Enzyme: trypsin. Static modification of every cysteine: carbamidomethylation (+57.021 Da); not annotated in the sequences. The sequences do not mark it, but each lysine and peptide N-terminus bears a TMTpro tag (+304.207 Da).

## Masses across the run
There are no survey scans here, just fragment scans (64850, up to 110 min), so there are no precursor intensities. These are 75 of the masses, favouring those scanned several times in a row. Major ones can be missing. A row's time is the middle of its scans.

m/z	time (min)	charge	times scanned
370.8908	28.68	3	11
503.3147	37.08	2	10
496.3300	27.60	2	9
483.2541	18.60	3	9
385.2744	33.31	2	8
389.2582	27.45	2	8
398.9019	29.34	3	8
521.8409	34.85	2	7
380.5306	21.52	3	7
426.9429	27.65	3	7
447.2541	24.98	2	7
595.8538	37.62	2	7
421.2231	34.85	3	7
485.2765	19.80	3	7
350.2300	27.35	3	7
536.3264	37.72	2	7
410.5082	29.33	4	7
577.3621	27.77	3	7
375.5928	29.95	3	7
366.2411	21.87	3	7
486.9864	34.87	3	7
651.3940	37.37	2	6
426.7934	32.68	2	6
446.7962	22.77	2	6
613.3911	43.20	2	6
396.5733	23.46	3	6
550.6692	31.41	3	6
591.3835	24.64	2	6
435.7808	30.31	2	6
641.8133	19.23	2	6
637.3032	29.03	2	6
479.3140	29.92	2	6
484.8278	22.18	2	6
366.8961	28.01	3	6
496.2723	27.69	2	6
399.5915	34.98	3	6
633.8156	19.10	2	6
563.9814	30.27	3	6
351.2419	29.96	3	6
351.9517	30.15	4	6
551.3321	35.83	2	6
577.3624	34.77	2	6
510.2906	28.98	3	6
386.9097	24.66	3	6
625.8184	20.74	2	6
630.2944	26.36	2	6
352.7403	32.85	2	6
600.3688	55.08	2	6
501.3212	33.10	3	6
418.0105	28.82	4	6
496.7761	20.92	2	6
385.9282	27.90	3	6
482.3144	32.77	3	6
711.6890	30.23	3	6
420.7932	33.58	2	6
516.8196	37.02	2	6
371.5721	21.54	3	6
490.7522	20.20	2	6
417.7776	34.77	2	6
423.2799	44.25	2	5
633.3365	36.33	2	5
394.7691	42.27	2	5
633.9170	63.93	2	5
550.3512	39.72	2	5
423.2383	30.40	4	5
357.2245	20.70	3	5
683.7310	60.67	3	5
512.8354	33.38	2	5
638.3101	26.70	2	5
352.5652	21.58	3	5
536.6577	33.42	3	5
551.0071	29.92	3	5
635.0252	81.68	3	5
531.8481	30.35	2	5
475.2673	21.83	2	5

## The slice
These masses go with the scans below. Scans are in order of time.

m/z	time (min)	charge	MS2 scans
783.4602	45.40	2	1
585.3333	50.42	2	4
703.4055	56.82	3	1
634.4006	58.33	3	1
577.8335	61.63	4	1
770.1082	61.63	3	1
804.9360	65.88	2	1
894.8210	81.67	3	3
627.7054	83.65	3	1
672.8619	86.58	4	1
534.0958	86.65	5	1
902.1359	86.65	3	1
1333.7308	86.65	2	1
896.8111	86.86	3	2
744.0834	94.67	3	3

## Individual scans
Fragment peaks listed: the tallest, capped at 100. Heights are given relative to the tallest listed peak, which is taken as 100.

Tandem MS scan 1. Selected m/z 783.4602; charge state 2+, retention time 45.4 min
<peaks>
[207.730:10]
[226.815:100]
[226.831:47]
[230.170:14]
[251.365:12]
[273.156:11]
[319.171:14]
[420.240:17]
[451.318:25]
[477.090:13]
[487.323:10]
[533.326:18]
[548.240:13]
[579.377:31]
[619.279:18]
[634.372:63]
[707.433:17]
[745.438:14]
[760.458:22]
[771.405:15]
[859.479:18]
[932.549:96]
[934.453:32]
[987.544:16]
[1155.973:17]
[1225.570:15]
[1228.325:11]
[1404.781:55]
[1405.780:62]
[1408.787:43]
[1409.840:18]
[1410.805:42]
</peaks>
Ions assigned: 451.318 [y1 +K], 579.377 [y2 +Q], 707.433 [y3 +Q], 932.549 [y5 +PQ], 420.240 [b1 +S(+27.99)], 533.326 [b2 +L], 634.372 [b3 +T], 859.479 [b5 +PQ], 987.544 [b6 +Q]
Sequence: S(+27.99)LTPQQQK
Probability correct: 90%
Also possible: none close

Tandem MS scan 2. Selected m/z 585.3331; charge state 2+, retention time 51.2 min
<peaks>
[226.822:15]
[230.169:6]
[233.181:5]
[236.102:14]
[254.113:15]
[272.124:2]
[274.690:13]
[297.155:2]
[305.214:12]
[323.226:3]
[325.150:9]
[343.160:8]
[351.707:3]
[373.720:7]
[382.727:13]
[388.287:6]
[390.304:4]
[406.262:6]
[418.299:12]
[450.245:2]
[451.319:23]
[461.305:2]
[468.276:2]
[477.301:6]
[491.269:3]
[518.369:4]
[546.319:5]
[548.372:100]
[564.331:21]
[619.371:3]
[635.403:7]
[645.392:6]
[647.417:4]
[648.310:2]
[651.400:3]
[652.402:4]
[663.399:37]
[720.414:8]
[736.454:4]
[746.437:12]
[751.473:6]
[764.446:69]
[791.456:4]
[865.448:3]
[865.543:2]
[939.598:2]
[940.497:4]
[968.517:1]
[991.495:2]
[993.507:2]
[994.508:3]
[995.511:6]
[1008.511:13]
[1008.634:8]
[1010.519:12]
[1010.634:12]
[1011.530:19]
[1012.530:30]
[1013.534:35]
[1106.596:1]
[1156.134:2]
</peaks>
Ions assigned: 450.245 [y4], 619.371 [b3 +SIN], 720.414 [b4 +T], 791.456 [b5 +A], 648.310 [y6-NH3], 305.214 [intact tag]
Sequence: SINTAFGR
Probability correct: 90%
Also possible: none close

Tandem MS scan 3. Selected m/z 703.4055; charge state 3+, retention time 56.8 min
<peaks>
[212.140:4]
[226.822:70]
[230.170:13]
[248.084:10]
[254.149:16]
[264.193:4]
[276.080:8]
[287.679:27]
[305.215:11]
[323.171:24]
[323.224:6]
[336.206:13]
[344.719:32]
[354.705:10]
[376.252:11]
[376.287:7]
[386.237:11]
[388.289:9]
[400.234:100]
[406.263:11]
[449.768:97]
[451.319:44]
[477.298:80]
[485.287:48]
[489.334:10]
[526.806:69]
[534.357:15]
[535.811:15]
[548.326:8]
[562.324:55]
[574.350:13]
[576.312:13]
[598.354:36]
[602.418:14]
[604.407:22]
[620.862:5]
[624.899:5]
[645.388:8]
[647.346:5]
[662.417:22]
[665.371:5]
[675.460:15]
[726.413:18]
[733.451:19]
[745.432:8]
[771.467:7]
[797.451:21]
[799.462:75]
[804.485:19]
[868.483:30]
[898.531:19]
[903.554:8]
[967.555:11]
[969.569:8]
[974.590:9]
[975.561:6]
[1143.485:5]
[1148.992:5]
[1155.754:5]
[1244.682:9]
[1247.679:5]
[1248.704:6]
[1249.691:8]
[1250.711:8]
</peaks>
Ions assigned: 451.319 [y1 +K], 598.354 [y2 +M(+15.99)], 726.413 [y3 +Q], 797.451 [y4 +A], 868.483 [y5 +A], 967.555 [y6 +V], 406.263 [b1 +T], 477.298 [b2 +A], 574.350 [b3 +P], 799.462 [b5 +PQ], 898.531 [b6 +V], 969.569 [b7 +A], 534.357 [y2-CH4SO], 662.417 [y3-CH4SO], 733.451 [y4-CH4SO], 804.485 [y5-CH4SO], 903.554 [y6-CH4SO], 974.590 [y7-CH4SO], 771.467 [a5], 323.171 [internal PPQ], 305.215 [intact tag]
Sequence: TAPPQVATAVAAQM(+15.99)K
Probability correct: 99%
Also possible: none close

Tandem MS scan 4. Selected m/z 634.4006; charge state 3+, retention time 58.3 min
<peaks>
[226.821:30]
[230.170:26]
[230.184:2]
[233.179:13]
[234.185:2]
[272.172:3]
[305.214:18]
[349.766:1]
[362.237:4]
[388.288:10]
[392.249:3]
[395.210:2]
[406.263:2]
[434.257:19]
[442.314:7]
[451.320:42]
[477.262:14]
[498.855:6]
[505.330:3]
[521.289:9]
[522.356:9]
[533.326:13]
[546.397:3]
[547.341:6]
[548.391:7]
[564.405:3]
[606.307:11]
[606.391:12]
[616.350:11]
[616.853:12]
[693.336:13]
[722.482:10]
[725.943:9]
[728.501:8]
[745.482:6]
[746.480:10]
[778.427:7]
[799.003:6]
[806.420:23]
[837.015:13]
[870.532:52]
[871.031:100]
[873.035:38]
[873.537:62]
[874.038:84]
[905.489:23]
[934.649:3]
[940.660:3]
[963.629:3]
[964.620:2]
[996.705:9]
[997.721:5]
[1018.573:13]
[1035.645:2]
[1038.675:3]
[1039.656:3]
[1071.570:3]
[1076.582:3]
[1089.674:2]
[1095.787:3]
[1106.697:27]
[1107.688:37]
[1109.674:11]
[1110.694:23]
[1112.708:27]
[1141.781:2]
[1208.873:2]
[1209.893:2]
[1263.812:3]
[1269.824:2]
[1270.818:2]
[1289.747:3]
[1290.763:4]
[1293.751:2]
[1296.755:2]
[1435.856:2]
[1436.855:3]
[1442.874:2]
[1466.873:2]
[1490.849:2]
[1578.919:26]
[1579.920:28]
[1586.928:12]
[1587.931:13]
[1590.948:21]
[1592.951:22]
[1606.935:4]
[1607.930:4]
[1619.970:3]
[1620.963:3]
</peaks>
Ions assigned: 451.320 [y1 +K], 442.314 [y2^2 +K], 996.705 [y3 +I], 498.855 [y3^2], 548.391 [y4^2 +V], 362.237 [b1 +G], 477.262 [b2 +D], 606.307 [b3 +E], 693.336 [b4 +S], 806.420 [b5 +L], 905.489 [b6 +V], 1018.573 [b7 +I], 725.943 [b8^2 +K], 778.427 [a5], 305.214 [intact tag]
Sequence: GDESLVIKK
Probability correct: 99%
Also possible: none close

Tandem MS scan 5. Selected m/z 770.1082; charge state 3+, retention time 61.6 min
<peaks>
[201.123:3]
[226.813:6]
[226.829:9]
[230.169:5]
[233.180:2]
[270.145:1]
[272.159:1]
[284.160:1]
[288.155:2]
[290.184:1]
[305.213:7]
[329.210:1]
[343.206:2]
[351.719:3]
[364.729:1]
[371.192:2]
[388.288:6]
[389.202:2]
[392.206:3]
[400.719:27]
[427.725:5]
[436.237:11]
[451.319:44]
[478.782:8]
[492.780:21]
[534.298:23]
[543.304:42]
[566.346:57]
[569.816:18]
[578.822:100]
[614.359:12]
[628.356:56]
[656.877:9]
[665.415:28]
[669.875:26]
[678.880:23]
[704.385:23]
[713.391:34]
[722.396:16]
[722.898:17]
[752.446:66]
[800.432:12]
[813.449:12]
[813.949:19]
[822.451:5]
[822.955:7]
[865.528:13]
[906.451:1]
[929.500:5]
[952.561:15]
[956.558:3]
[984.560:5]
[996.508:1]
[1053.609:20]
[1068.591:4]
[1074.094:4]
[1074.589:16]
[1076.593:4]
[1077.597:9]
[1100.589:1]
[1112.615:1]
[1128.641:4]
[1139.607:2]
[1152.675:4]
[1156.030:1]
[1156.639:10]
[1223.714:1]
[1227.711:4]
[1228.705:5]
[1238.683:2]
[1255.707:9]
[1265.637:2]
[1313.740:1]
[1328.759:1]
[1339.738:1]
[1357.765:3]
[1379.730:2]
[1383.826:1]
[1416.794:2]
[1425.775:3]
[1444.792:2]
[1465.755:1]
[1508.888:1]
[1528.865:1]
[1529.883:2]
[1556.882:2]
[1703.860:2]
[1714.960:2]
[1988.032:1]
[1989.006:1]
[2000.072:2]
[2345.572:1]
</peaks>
Ions assigned: 451.319 [y1 +K], 566.346 [y2 +D], 665.415 [y3 +V], 752.446 [y4 +S], 865.528 [y5 +L], 952.561 [y6 +S], 1053.609 [y7 +T], 1152.675 [y8 +V], 1223.714 [y9 +A], 1508.888 [y12 +ALT], 343.206 [b3^2 +RSH], 800.432 [b4 +D], 400.719 [b4^2], 436.237 [b5^2 +A], 984.560 [b6 +L], 492.780 [b6^2], 543.304 [b7^2 +T], 1156.639 [b8 +A], 578.822 [b8^2], 1255.707 [b9 +V], 628.356 [b9^2], 678.880 [b10^2 +T], 722.396 [b11^2 +S], 1556.882 [b12 +L], 822.451 [b13^2 +S], 929.500 [b15^2 +VD], 392.206 [b4-NH3^2], 427.725 [b5-NH3^2], 534.298 [b7-H2O^2], 1139.607 [b8-NH3], 569.816 [b8-H2O^2], 1238.683 [b9-NH3], 1339.738 [b10-NH3], 669.875 [b10-H2O^2], 1425.775 [b11-H2O], 713.391 [b11-H2O^2], 813.449 [b13-H2O^2], 813.949 [b13-NH3^2], 956.558 [a6], 1128.641 [a8], 1227.711 [a9], 1528.865 [a12], 201.123 [internal VT], 270.145 [internal VTS-H2O], 272.159 [internal TAV], 288.155 [internal VTS], 389.202 [internal TSLS], 305.213 [intact tag], 722.898 [b11^2 isotope], 822.955 [b13^2 isotope], 1228.705 [a9 isotope]
Sequence: RSHDALTAVTSLSVDK
Probability correct: 99%
Also possible: none close

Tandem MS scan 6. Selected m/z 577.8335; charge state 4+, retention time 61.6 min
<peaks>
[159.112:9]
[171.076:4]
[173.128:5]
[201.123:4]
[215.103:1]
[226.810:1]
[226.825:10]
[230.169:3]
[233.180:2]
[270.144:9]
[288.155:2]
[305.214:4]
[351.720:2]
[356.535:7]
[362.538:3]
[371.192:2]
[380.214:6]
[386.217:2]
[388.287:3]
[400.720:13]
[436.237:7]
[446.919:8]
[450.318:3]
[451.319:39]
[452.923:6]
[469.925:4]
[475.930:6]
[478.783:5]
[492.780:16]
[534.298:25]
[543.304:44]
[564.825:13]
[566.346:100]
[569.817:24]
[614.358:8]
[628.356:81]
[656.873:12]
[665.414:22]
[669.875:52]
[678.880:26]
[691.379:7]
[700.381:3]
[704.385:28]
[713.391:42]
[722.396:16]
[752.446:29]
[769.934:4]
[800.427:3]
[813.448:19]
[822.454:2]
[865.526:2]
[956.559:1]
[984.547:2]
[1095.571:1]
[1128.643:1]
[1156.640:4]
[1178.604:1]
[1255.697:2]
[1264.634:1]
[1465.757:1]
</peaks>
Same neutral mass as scan 5, in a different charge state and at about the same time. The peaks in common include scan 5's b10^2, b11^2, b13^2, y1, y2, y3, y4 and y5.
Ions assigned: 451.319 [y1 +K], 566.346 [y2 +D], 665.414 [y3 +V], 752.446 [y4 +S], 865.526 [y5 +L], 800.427 [b4], 400.720 [b4^2], 436.237 [b5^2 +A], 984.547 [b6 +L], 492.780 [b6^2], 543.304 [b7^2 +T], 362.538 [b7^3], 1156.640 [b8 +A], 386.217 [b8^3], 1255.697 [b9 +V], 628.356 [b9^2], 678.880 [b10^2 +T], 452.923 [b10^3], 722.396 [b11^2 +S], 822.454 [b13^2 +LS], 534.298 [b7-H2O^2], 569.817 [b8-H2O^2], 669.875 [b10-H2O^2], 713.391 [b11-H2O^2], 769.934 [b12-H2O^2], 813.448 [b13-H2O^2], 956.559 [a6], 1128.643 [a8], 173.128 [internal VT-CO], 201.123 [internal VT], 215.103 [internal VD], 270.144 [internal VTS-H2O], 288.155 [internal VTS], 305.214 [intact tag]
Sequence: RSHDALTAVTSLSVDK
Probability correct: 99%
Also possible: none close

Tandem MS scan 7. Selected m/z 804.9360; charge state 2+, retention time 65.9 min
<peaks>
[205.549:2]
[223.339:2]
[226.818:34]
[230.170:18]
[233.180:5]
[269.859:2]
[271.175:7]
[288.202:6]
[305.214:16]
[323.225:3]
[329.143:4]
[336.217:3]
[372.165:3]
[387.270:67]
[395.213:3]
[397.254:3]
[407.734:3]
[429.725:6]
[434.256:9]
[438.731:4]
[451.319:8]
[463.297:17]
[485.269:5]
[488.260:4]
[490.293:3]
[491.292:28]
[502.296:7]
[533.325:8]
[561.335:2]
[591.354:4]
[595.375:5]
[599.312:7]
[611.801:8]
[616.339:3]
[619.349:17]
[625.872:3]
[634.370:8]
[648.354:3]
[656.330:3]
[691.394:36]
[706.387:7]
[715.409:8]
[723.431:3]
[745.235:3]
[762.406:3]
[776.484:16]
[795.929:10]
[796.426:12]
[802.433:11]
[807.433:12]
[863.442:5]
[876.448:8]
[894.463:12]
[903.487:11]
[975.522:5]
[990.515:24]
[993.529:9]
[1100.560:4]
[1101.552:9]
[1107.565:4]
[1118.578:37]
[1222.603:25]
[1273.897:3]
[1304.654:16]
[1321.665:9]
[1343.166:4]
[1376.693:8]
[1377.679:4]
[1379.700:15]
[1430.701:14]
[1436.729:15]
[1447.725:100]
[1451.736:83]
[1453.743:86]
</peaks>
Ions assigned: 288.202 [y2 +LR], 387.270 [y3 +V], 502.296 [y4 +D], 616.339 [y5 +N], 715.409 [y6 +V], 802.433 [y7 +S], 903.487 [y8 +T], 990.515 [y9 +S], 1118.578 [y10 +Q], 491.292 [b1 +W], 619.349 [b2 +Q], 706.387 [b3 +S], 807.433 [b4 +T], 894.463 [b5 +S], 993.529 [b6 +V], 1107.565 [b7 +N], 1222.603 [b8 +D], 1321.665 [b9 +V], 271.175 [y2-NH3], 485.269 [y4-NH3], 599.312 [y5-NH3], 1100.560 [y10-H2O], 1101.552 [y10-NH3], 876.448 [b5-H2O], 975.522 [b6-H2O], 463.297 [a1], 591.354 [a2], 795.929 [parent-H2O^2], 796.426 [parent-NH3^2], 329.143 [internal VND], 305.214 [intact tag]
Sequence: WQSTSVNDVLR
Probability correct: 99%
Also possible: none close

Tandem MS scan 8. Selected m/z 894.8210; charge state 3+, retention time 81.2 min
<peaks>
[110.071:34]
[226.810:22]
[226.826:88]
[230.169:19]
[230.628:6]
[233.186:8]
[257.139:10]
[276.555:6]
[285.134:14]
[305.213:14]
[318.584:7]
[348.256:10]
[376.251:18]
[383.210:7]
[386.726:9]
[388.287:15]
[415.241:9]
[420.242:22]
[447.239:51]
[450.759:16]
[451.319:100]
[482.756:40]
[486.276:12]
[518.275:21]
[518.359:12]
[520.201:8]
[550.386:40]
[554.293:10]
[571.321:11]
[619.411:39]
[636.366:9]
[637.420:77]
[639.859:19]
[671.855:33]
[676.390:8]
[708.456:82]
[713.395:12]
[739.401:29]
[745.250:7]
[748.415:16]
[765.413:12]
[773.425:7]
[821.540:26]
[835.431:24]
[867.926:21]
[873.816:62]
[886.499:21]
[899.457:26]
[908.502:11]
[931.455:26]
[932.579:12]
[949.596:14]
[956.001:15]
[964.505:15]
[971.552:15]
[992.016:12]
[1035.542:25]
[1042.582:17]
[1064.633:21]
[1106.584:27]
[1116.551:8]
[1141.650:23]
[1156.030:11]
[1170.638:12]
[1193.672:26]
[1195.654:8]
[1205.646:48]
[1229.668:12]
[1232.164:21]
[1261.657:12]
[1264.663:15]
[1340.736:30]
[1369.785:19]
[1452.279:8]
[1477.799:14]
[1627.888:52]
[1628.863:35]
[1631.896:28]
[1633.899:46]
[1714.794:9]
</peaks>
Ions assigned: no ion series assigned
Sequence: no peptide assigned

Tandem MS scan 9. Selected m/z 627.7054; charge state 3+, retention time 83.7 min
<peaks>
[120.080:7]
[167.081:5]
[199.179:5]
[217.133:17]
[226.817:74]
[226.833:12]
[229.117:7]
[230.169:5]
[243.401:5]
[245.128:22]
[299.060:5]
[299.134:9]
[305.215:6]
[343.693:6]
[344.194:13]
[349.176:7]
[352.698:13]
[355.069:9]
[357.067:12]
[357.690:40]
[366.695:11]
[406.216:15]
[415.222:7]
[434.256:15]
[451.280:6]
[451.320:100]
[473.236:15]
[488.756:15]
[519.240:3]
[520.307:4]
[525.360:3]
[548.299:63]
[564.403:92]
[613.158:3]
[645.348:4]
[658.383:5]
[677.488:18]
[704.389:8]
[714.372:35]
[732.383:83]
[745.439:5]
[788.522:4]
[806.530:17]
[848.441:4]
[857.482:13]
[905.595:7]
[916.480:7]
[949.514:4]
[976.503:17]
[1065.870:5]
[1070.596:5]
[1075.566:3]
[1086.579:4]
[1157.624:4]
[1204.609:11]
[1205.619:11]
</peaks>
Ions assigned: 451.320 [y1 +K], 564.403 [y2 +L], 677.488 [y3 +I], 806.530 [y4 +E], 905.595 [y5 +V], 434.256 [b1 +E], 548.299 [b2 +N], 645.348 [b3 +P], 732.383 [b4 +S], 976.503 [b6 +PF], 1075.566 [b7 +V], 1204.609 [b8 +E], 788.522 [y4-H2O], 714.372 [b4-H2O], 520.307 [a2], 704.389 [a4], 217.133 [internal PF-CO], 229.117 [internal VE], 245.128 [internal PF], 299.134 [internal NPS], 344.194 [internal PFV], 473.236 [internal PFVE], 120.080 [Imm-F], 305.215 [intact tag], 1205.619 [b8 isotope]
Sequence: ENPSPFVEILK
Probability correct: 99%
Also possible: none close

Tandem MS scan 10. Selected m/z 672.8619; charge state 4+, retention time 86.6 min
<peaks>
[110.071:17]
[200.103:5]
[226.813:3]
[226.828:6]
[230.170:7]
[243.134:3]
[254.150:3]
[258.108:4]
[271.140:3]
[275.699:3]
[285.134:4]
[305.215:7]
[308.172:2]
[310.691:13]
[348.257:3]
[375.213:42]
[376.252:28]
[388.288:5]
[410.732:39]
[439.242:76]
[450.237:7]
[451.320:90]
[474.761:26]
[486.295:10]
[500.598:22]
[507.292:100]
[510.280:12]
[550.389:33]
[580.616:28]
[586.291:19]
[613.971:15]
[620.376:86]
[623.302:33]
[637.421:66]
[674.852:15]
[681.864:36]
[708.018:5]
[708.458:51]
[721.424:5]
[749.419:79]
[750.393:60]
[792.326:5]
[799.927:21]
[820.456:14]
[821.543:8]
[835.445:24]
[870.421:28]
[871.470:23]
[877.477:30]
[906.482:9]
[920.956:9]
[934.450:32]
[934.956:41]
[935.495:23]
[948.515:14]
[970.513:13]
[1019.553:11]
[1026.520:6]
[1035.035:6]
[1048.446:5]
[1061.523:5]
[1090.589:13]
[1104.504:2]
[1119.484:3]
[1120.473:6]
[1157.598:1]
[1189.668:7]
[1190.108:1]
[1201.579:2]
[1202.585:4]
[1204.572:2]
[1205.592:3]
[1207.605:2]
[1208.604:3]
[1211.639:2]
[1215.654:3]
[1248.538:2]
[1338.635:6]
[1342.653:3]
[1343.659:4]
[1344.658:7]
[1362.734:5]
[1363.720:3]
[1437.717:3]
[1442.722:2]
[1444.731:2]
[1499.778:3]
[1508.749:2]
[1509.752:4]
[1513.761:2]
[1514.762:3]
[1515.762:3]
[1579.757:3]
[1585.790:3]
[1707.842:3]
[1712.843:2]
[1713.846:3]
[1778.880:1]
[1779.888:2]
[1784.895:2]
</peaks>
Ions assigned: 451.320 [y1 +K], 550.389 [y2 +V], 275.699 [y2^2], 637.421 [y3 +S], 708.458 [y4 +A], 821.543 [y5 +L], 1215.654 [y8 +E(+21.98)DQ], 681.864 [y9^2 +F], 1499.778 [y10 +H], 750.393 [y10^2], 500.598 [y10^3], 799.927 [y11^2 +V], 835.445 [y12^2 +A], 906.482 [y14^2 +AA], 970.513 [y16^2 +AG], 1035.035 [y17^2 +E], 376.252 [b1 +A], 507.292 [b2 +M], 620.376 [b3 +I], 749.419 [b4 +E], 820.456 [b5 +A], 877.477 [b6 +G], 948.515 [b7 +A], 1019.553 [b8 +A], 1090.589 [b9 +A], 1189.668 [b10 +V], 870.421 [b14^2], 934.450 [b15^2 +Q], 1026.520 [b17^2 +LA], 1061.523 [b18-NH3^2], 348.257 [a1], 721.424 [a4], 200.103 [internal AGA], 243.134 [internal IE], 258.108 [internal EAG], 271.140 [internal AGAA], 285.134 [internal HF], 308.172 [internal AVH], 110.071 [Imm-H], 305.215 [intact tag], 934.956 [b15^2 isotope]
Sequence: AMIEAGAAAVHFEDQLASVK, carrying a sodium ion in place of a proton (+21.982 Da) at an undetermined site
Probability correct: 90%
Also possible: none close

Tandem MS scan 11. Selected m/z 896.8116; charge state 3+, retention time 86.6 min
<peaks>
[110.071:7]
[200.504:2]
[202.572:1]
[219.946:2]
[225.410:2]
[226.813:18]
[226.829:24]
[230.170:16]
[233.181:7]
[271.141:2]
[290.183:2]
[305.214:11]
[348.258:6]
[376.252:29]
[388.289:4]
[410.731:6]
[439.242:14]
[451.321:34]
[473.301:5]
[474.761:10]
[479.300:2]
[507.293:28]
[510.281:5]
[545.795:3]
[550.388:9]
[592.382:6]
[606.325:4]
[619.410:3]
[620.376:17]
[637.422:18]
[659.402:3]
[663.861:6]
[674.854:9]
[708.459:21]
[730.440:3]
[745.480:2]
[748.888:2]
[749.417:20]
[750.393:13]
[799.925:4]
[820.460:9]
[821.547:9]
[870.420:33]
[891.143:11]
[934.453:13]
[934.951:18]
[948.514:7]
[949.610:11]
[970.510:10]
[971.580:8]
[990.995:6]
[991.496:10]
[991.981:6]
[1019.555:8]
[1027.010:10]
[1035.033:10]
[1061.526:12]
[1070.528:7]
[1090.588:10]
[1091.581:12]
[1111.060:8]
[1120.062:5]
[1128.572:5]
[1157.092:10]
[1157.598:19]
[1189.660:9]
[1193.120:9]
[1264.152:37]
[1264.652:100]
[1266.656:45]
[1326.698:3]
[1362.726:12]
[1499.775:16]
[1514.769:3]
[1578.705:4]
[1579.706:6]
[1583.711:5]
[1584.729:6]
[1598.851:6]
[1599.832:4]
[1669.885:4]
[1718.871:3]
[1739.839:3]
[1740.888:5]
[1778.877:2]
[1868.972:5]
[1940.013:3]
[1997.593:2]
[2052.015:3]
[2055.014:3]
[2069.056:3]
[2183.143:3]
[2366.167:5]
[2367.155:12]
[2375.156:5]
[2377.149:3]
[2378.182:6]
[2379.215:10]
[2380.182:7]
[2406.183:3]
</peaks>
The same neutral mass as scan 10, in a different charge state and at about the same time. The peaks in common include scan 10's y3, y4, y5, y10, y10^2, y11^2, y16^2 and y17^2.
Ions assigned: 451.321 [y1 +K], 550.388 [y2 +V], 637.422 [y3 +S], 708.459 [y4 +A], 821.547 [y5 +L], 949.610 [y6 +Q], 1362.726 [y9 +FE(+21.98)D], 1499.775 [y10 +H], 750.393 [y10^2], 1598.851 [y11 +V], 799.925 [y11^2], 1669.885 [y12 +A], 1868.972 [y15 +GAA], 1940.013 [y16 +A], 970.510 [y16^2], 2069.056 [y17 +E], 1035.033 [y17^2], 1091.581 [y18^2 +I], 1157.092 [y19^2 +M], 376.252 [b1 +A], 507.293 [b2 +M], 620.376 [b3 +I], 749.417 [b4 +E], 820.460 [b5 +A], 948.514 [b7 +GA], 1019.555 [b8 +A], 1090.588 [b9 +A], 1189.660 [b10 +V], 1326.698 [b11 +H], 663.861 [b11^2], 1739.839 [b14 +FE(+21.98)D], 870.420 [b14^2], 934.453 [b15^2 +Q], 990.995 [b16^2 +L], 2052.015 [b17 +A], 619.410 [y3-H2O], 1061.526 [b18-NH3^2], 1111.060 [b19-NH3^2], 348.258 [a1], 479.300 [a2], 592.382 [a3], 891.143 [parent-NH3^3], 271.141 [internal AGAA], 110.071 [Imm-H], 305.214 [intact tag], 934.951 [b15^2 isotope], 991.496 [b16^2 isotope], 1157.598 [y19^2 isotope]
Sequence: AMIEAGAAAVHFEDQLASVK with a sodium ion in place of a proton (+21.982 Da) (unlocalised)
Probability correct: 90%
Also possible: none close

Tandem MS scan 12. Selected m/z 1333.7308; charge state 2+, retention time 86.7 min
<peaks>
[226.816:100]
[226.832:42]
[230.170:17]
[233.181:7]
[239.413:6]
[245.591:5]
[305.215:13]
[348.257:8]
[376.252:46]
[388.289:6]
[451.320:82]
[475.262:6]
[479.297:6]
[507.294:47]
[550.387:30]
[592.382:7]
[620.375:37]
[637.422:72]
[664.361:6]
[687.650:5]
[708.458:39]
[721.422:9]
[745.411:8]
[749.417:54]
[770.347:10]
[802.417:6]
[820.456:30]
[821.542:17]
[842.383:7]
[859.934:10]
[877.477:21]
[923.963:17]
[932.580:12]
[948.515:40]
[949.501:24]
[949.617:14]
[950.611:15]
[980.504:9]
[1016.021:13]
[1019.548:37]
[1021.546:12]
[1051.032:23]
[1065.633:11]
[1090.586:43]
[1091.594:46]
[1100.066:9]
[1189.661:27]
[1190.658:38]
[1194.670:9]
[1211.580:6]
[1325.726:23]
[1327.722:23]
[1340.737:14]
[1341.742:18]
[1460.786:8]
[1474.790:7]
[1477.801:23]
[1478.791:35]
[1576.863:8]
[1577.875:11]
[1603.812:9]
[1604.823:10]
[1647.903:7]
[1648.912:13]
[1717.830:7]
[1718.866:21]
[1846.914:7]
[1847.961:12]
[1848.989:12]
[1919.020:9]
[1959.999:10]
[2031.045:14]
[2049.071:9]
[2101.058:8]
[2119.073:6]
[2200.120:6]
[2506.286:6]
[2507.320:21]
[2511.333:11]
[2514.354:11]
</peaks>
Against scan 11, the neutral mass is about 21.97 Da lighter. The peaks in common include that scan's b8, b9, b10, y1, y2, y3, y4 and y5. Moved by the same mass: that scan's y9 to 1340.737, y10 to 1477.801, y11 to 1576.863, y12 to 1647.903.
Ions assigned: 451.320 [y1 +K], 550.387 [y2 +V], 637.422 [y3 +S], 708.458 [y4 +A], 821.542 [y5 +L], 1340.737 [y9], 1477.801 [y10 +H], 1576.863 [y11 +V], 1647.903 [y12 +A], 376.252 [b1 +A], 507.294 [b2 +M], 620.375 [b3 +I], 749.417 [b4 +E], 820.456 [b5 +A], 877.477 [b6 +G], 948.515 [b7 +A], 1019.548 [b8 +A], 1090.586 [b9 +A], 1189.661 [b10 +V], 932.580 [y6-NH3], 1460.786 [y10-NH3], 1100.066 [b19-NH3^2], 348.257 [a1], 479.297 [a2], 592.382 [a3], 721.422 [a4], 305.215 [intact tag], 1091.594 [b9 isotope], 1190.658 [b10 isotope], 1341.742 [y9 isotope], 1577.875 [y11 isotope], 1648.912 [y12 isotope]
Sequence: AMIEAGAAAVHFEDQLASVK
Probability correct: 99%
Also possible: none close

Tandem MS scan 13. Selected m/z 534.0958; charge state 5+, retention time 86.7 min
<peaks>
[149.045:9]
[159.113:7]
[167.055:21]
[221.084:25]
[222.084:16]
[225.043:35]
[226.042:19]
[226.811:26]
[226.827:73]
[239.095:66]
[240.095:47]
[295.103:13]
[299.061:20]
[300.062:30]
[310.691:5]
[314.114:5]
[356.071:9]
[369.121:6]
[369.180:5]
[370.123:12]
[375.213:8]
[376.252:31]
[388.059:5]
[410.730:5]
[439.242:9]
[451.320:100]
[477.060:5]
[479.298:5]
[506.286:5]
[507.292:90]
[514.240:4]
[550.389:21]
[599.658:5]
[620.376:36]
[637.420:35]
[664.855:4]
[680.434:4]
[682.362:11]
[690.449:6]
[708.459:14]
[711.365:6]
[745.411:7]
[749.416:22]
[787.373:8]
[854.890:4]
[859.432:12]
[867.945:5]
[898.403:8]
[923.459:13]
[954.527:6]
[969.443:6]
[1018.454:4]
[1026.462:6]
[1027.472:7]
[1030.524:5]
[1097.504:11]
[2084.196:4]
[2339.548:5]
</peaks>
Same neutral mass as scan 12, at another charge and at about the same time. The peaks in common include that scan's b1, b2, b3, b4, y1, y2, y3 and y4.
Ions assigned: 451.320 [y1 +K], 550.389 [y2 +V], 637.420 [y3 +S], 708.459 [y4 +A], 376.252 [b1 +A], 507.292 [b2 +M], 620.376 [b3 +I], 749.416 [b4 +E], 859.432 [b14^2], 923.459 [b15^2 +Q], 690.449 [y4-H2O], 479.298 [a2]
Sequence: AMIEAGAAAVHFEDQLASVK
Probability correct: 99%
Also possible: none close

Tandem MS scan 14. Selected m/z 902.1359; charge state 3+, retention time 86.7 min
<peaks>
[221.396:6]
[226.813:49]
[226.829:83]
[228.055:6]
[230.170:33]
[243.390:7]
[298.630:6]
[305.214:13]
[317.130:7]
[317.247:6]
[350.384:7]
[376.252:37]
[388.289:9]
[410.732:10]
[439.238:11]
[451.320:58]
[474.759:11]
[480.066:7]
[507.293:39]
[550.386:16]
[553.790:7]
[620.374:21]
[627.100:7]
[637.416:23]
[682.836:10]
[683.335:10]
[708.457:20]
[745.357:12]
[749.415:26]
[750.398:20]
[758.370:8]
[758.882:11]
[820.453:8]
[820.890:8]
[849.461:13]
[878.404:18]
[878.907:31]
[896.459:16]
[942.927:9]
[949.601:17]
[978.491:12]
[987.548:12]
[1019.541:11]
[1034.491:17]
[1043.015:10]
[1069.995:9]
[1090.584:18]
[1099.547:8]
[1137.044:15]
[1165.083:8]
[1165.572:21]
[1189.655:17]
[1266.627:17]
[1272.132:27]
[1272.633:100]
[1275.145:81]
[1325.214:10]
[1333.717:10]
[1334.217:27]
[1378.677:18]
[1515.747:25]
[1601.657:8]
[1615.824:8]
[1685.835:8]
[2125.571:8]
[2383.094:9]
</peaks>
Compared with scan 12, this peptide measures about 37.94 Da heavier. Recurring here: that scan's b5, b8, b9, b10, y1, y2, y3 and y4. Shifted by that mass: that scan's y9 to 1378.677, y10 to 1515.747, y12 to 1685.835.
Ions assigned: 451.320 [y1 +K], 550.386 [y2 +V], 637.416 [y3 +S], 708.457 [y4 +A], 949.601 [y6 +QL], 1378.677 [y9 +FE(+37.95)D], 1515.747 [y10 +H], 758.370 [y10^2], 1685.835 [y12 +AV], 978.491 [y16^2], 1043.015 [y17^2 +E], 1099.547 [y18^2 +I], 1165.083 [y19^2 +M], 376.252 [b1 +A], 507.293 [b2 +M], 620.374 [b3 +I], 749.415 [b4 +E], 820.453 [b5 +A], 1019.541 [b8 +GAA], 1090.584 [b9 +A], 1189.655 [b10 +V], 820.890 [b13^2 +HFE(+37.95)], 878.404 [b14^2 +D], 1034.491 [b17^2 +QLA], 896.459 [parent-NH3^3], 305.214 [intact tag], 878.907 [b14^2 isotope]
Sequence: AMIEAGAAAVHFEDQLASVK with a calcium ion in place of two protons (+37.947 Da) (unlocalised)
Probability correct: 90%
Also possible: none close

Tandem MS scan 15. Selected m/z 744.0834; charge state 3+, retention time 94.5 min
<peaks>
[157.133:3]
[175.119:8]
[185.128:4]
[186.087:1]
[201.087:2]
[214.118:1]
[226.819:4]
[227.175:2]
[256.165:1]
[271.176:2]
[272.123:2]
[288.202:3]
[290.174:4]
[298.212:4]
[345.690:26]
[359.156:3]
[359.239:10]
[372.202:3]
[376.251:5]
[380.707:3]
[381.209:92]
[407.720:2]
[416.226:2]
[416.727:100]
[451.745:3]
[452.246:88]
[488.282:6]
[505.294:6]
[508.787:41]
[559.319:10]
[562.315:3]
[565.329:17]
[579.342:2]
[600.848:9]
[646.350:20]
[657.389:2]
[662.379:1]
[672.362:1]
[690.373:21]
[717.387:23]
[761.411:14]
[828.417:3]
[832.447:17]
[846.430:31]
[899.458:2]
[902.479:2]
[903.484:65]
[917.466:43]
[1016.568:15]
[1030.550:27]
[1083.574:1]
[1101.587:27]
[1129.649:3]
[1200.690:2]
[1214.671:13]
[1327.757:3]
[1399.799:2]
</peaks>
Ions assigned: 175.119 [y1 +R], 288.202 [y2 +L], 359.239 [y3 +A], 488.282 [y4 +E], 559.319 [y5 +A], 646.350 [y6 +S], 717.387 [y7 +A], 846.430 [y8 +E], 917.466 [y9 +A], 1030.550 [y10 +I], 1101.587 [y11 +A], 1214.671 [y12 +L], 1327.757 [y13 +I], 376.251 [b1 +A], 505.294 [b2 +E], 562.315 [b3 +G], 690.373 [b4 +Q], 761.411 [b5 +A], 832.447 [b6 +A], 903.484 [b7 +A], 1016.568 [b8 +I], 1129.649 [b9 +L], 1200.690 [b10 +A], 271.176 [y2-NH3], 828.417 [y8-H2O], 899.458 [y9-H2O], 1083.574 [y11-H2O], 672.362 [b4-H2O], 662.379 [a4], 157.133 [internal AI-CO], 185.128 [internal AI], 186.087 [internal GQ], 201.087 [internal AE], 214.118 [internal AAA], 227.175 [internal IL], 256.165 [internal AAI], 272.123 [internal AEA], 298.212 [internal AIL], 359.156 [internal AEAS]
Sequence: AEGQAAAILAIAEASAEALR
Probability correct: 99%
Also possible: none close

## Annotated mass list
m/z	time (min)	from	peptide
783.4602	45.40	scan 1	S(+27.99)LTPQQQK
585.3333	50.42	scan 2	SINTAFGR
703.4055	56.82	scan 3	TAPPQVATAVAAQM(+15.99)K
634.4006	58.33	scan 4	GDESLVIKK
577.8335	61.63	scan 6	RSHDALTAVTSLSVDK
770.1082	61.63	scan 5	RSHDALTAVTSLSVDK
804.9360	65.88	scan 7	WQSTSVNDVLR
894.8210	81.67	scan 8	unassigned
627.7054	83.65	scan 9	ENPSPFVEILK
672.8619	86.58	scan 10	AMIEAGAAAVHFEDQLASVK plus a sodium ion in place of a proton (+21.982 Da), site not determined
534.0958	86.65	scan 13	AMIEAGAAAVHFEDQLASVK
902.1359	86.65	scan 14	AMIEAGAAAVHFEDQLASVK with a calcium ion in place of two protons (+37.947 Da) (unlocalised)
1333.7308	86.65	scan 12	AMIEAGAAAVHFEDQLASVK
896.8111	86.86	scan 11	AMIEAGAAAVHFEDQLASVK + a sodium ion in place of a proton (+21.982 Da) (site open)
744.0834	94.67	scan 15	AEGQAAAILAIAEASAEALR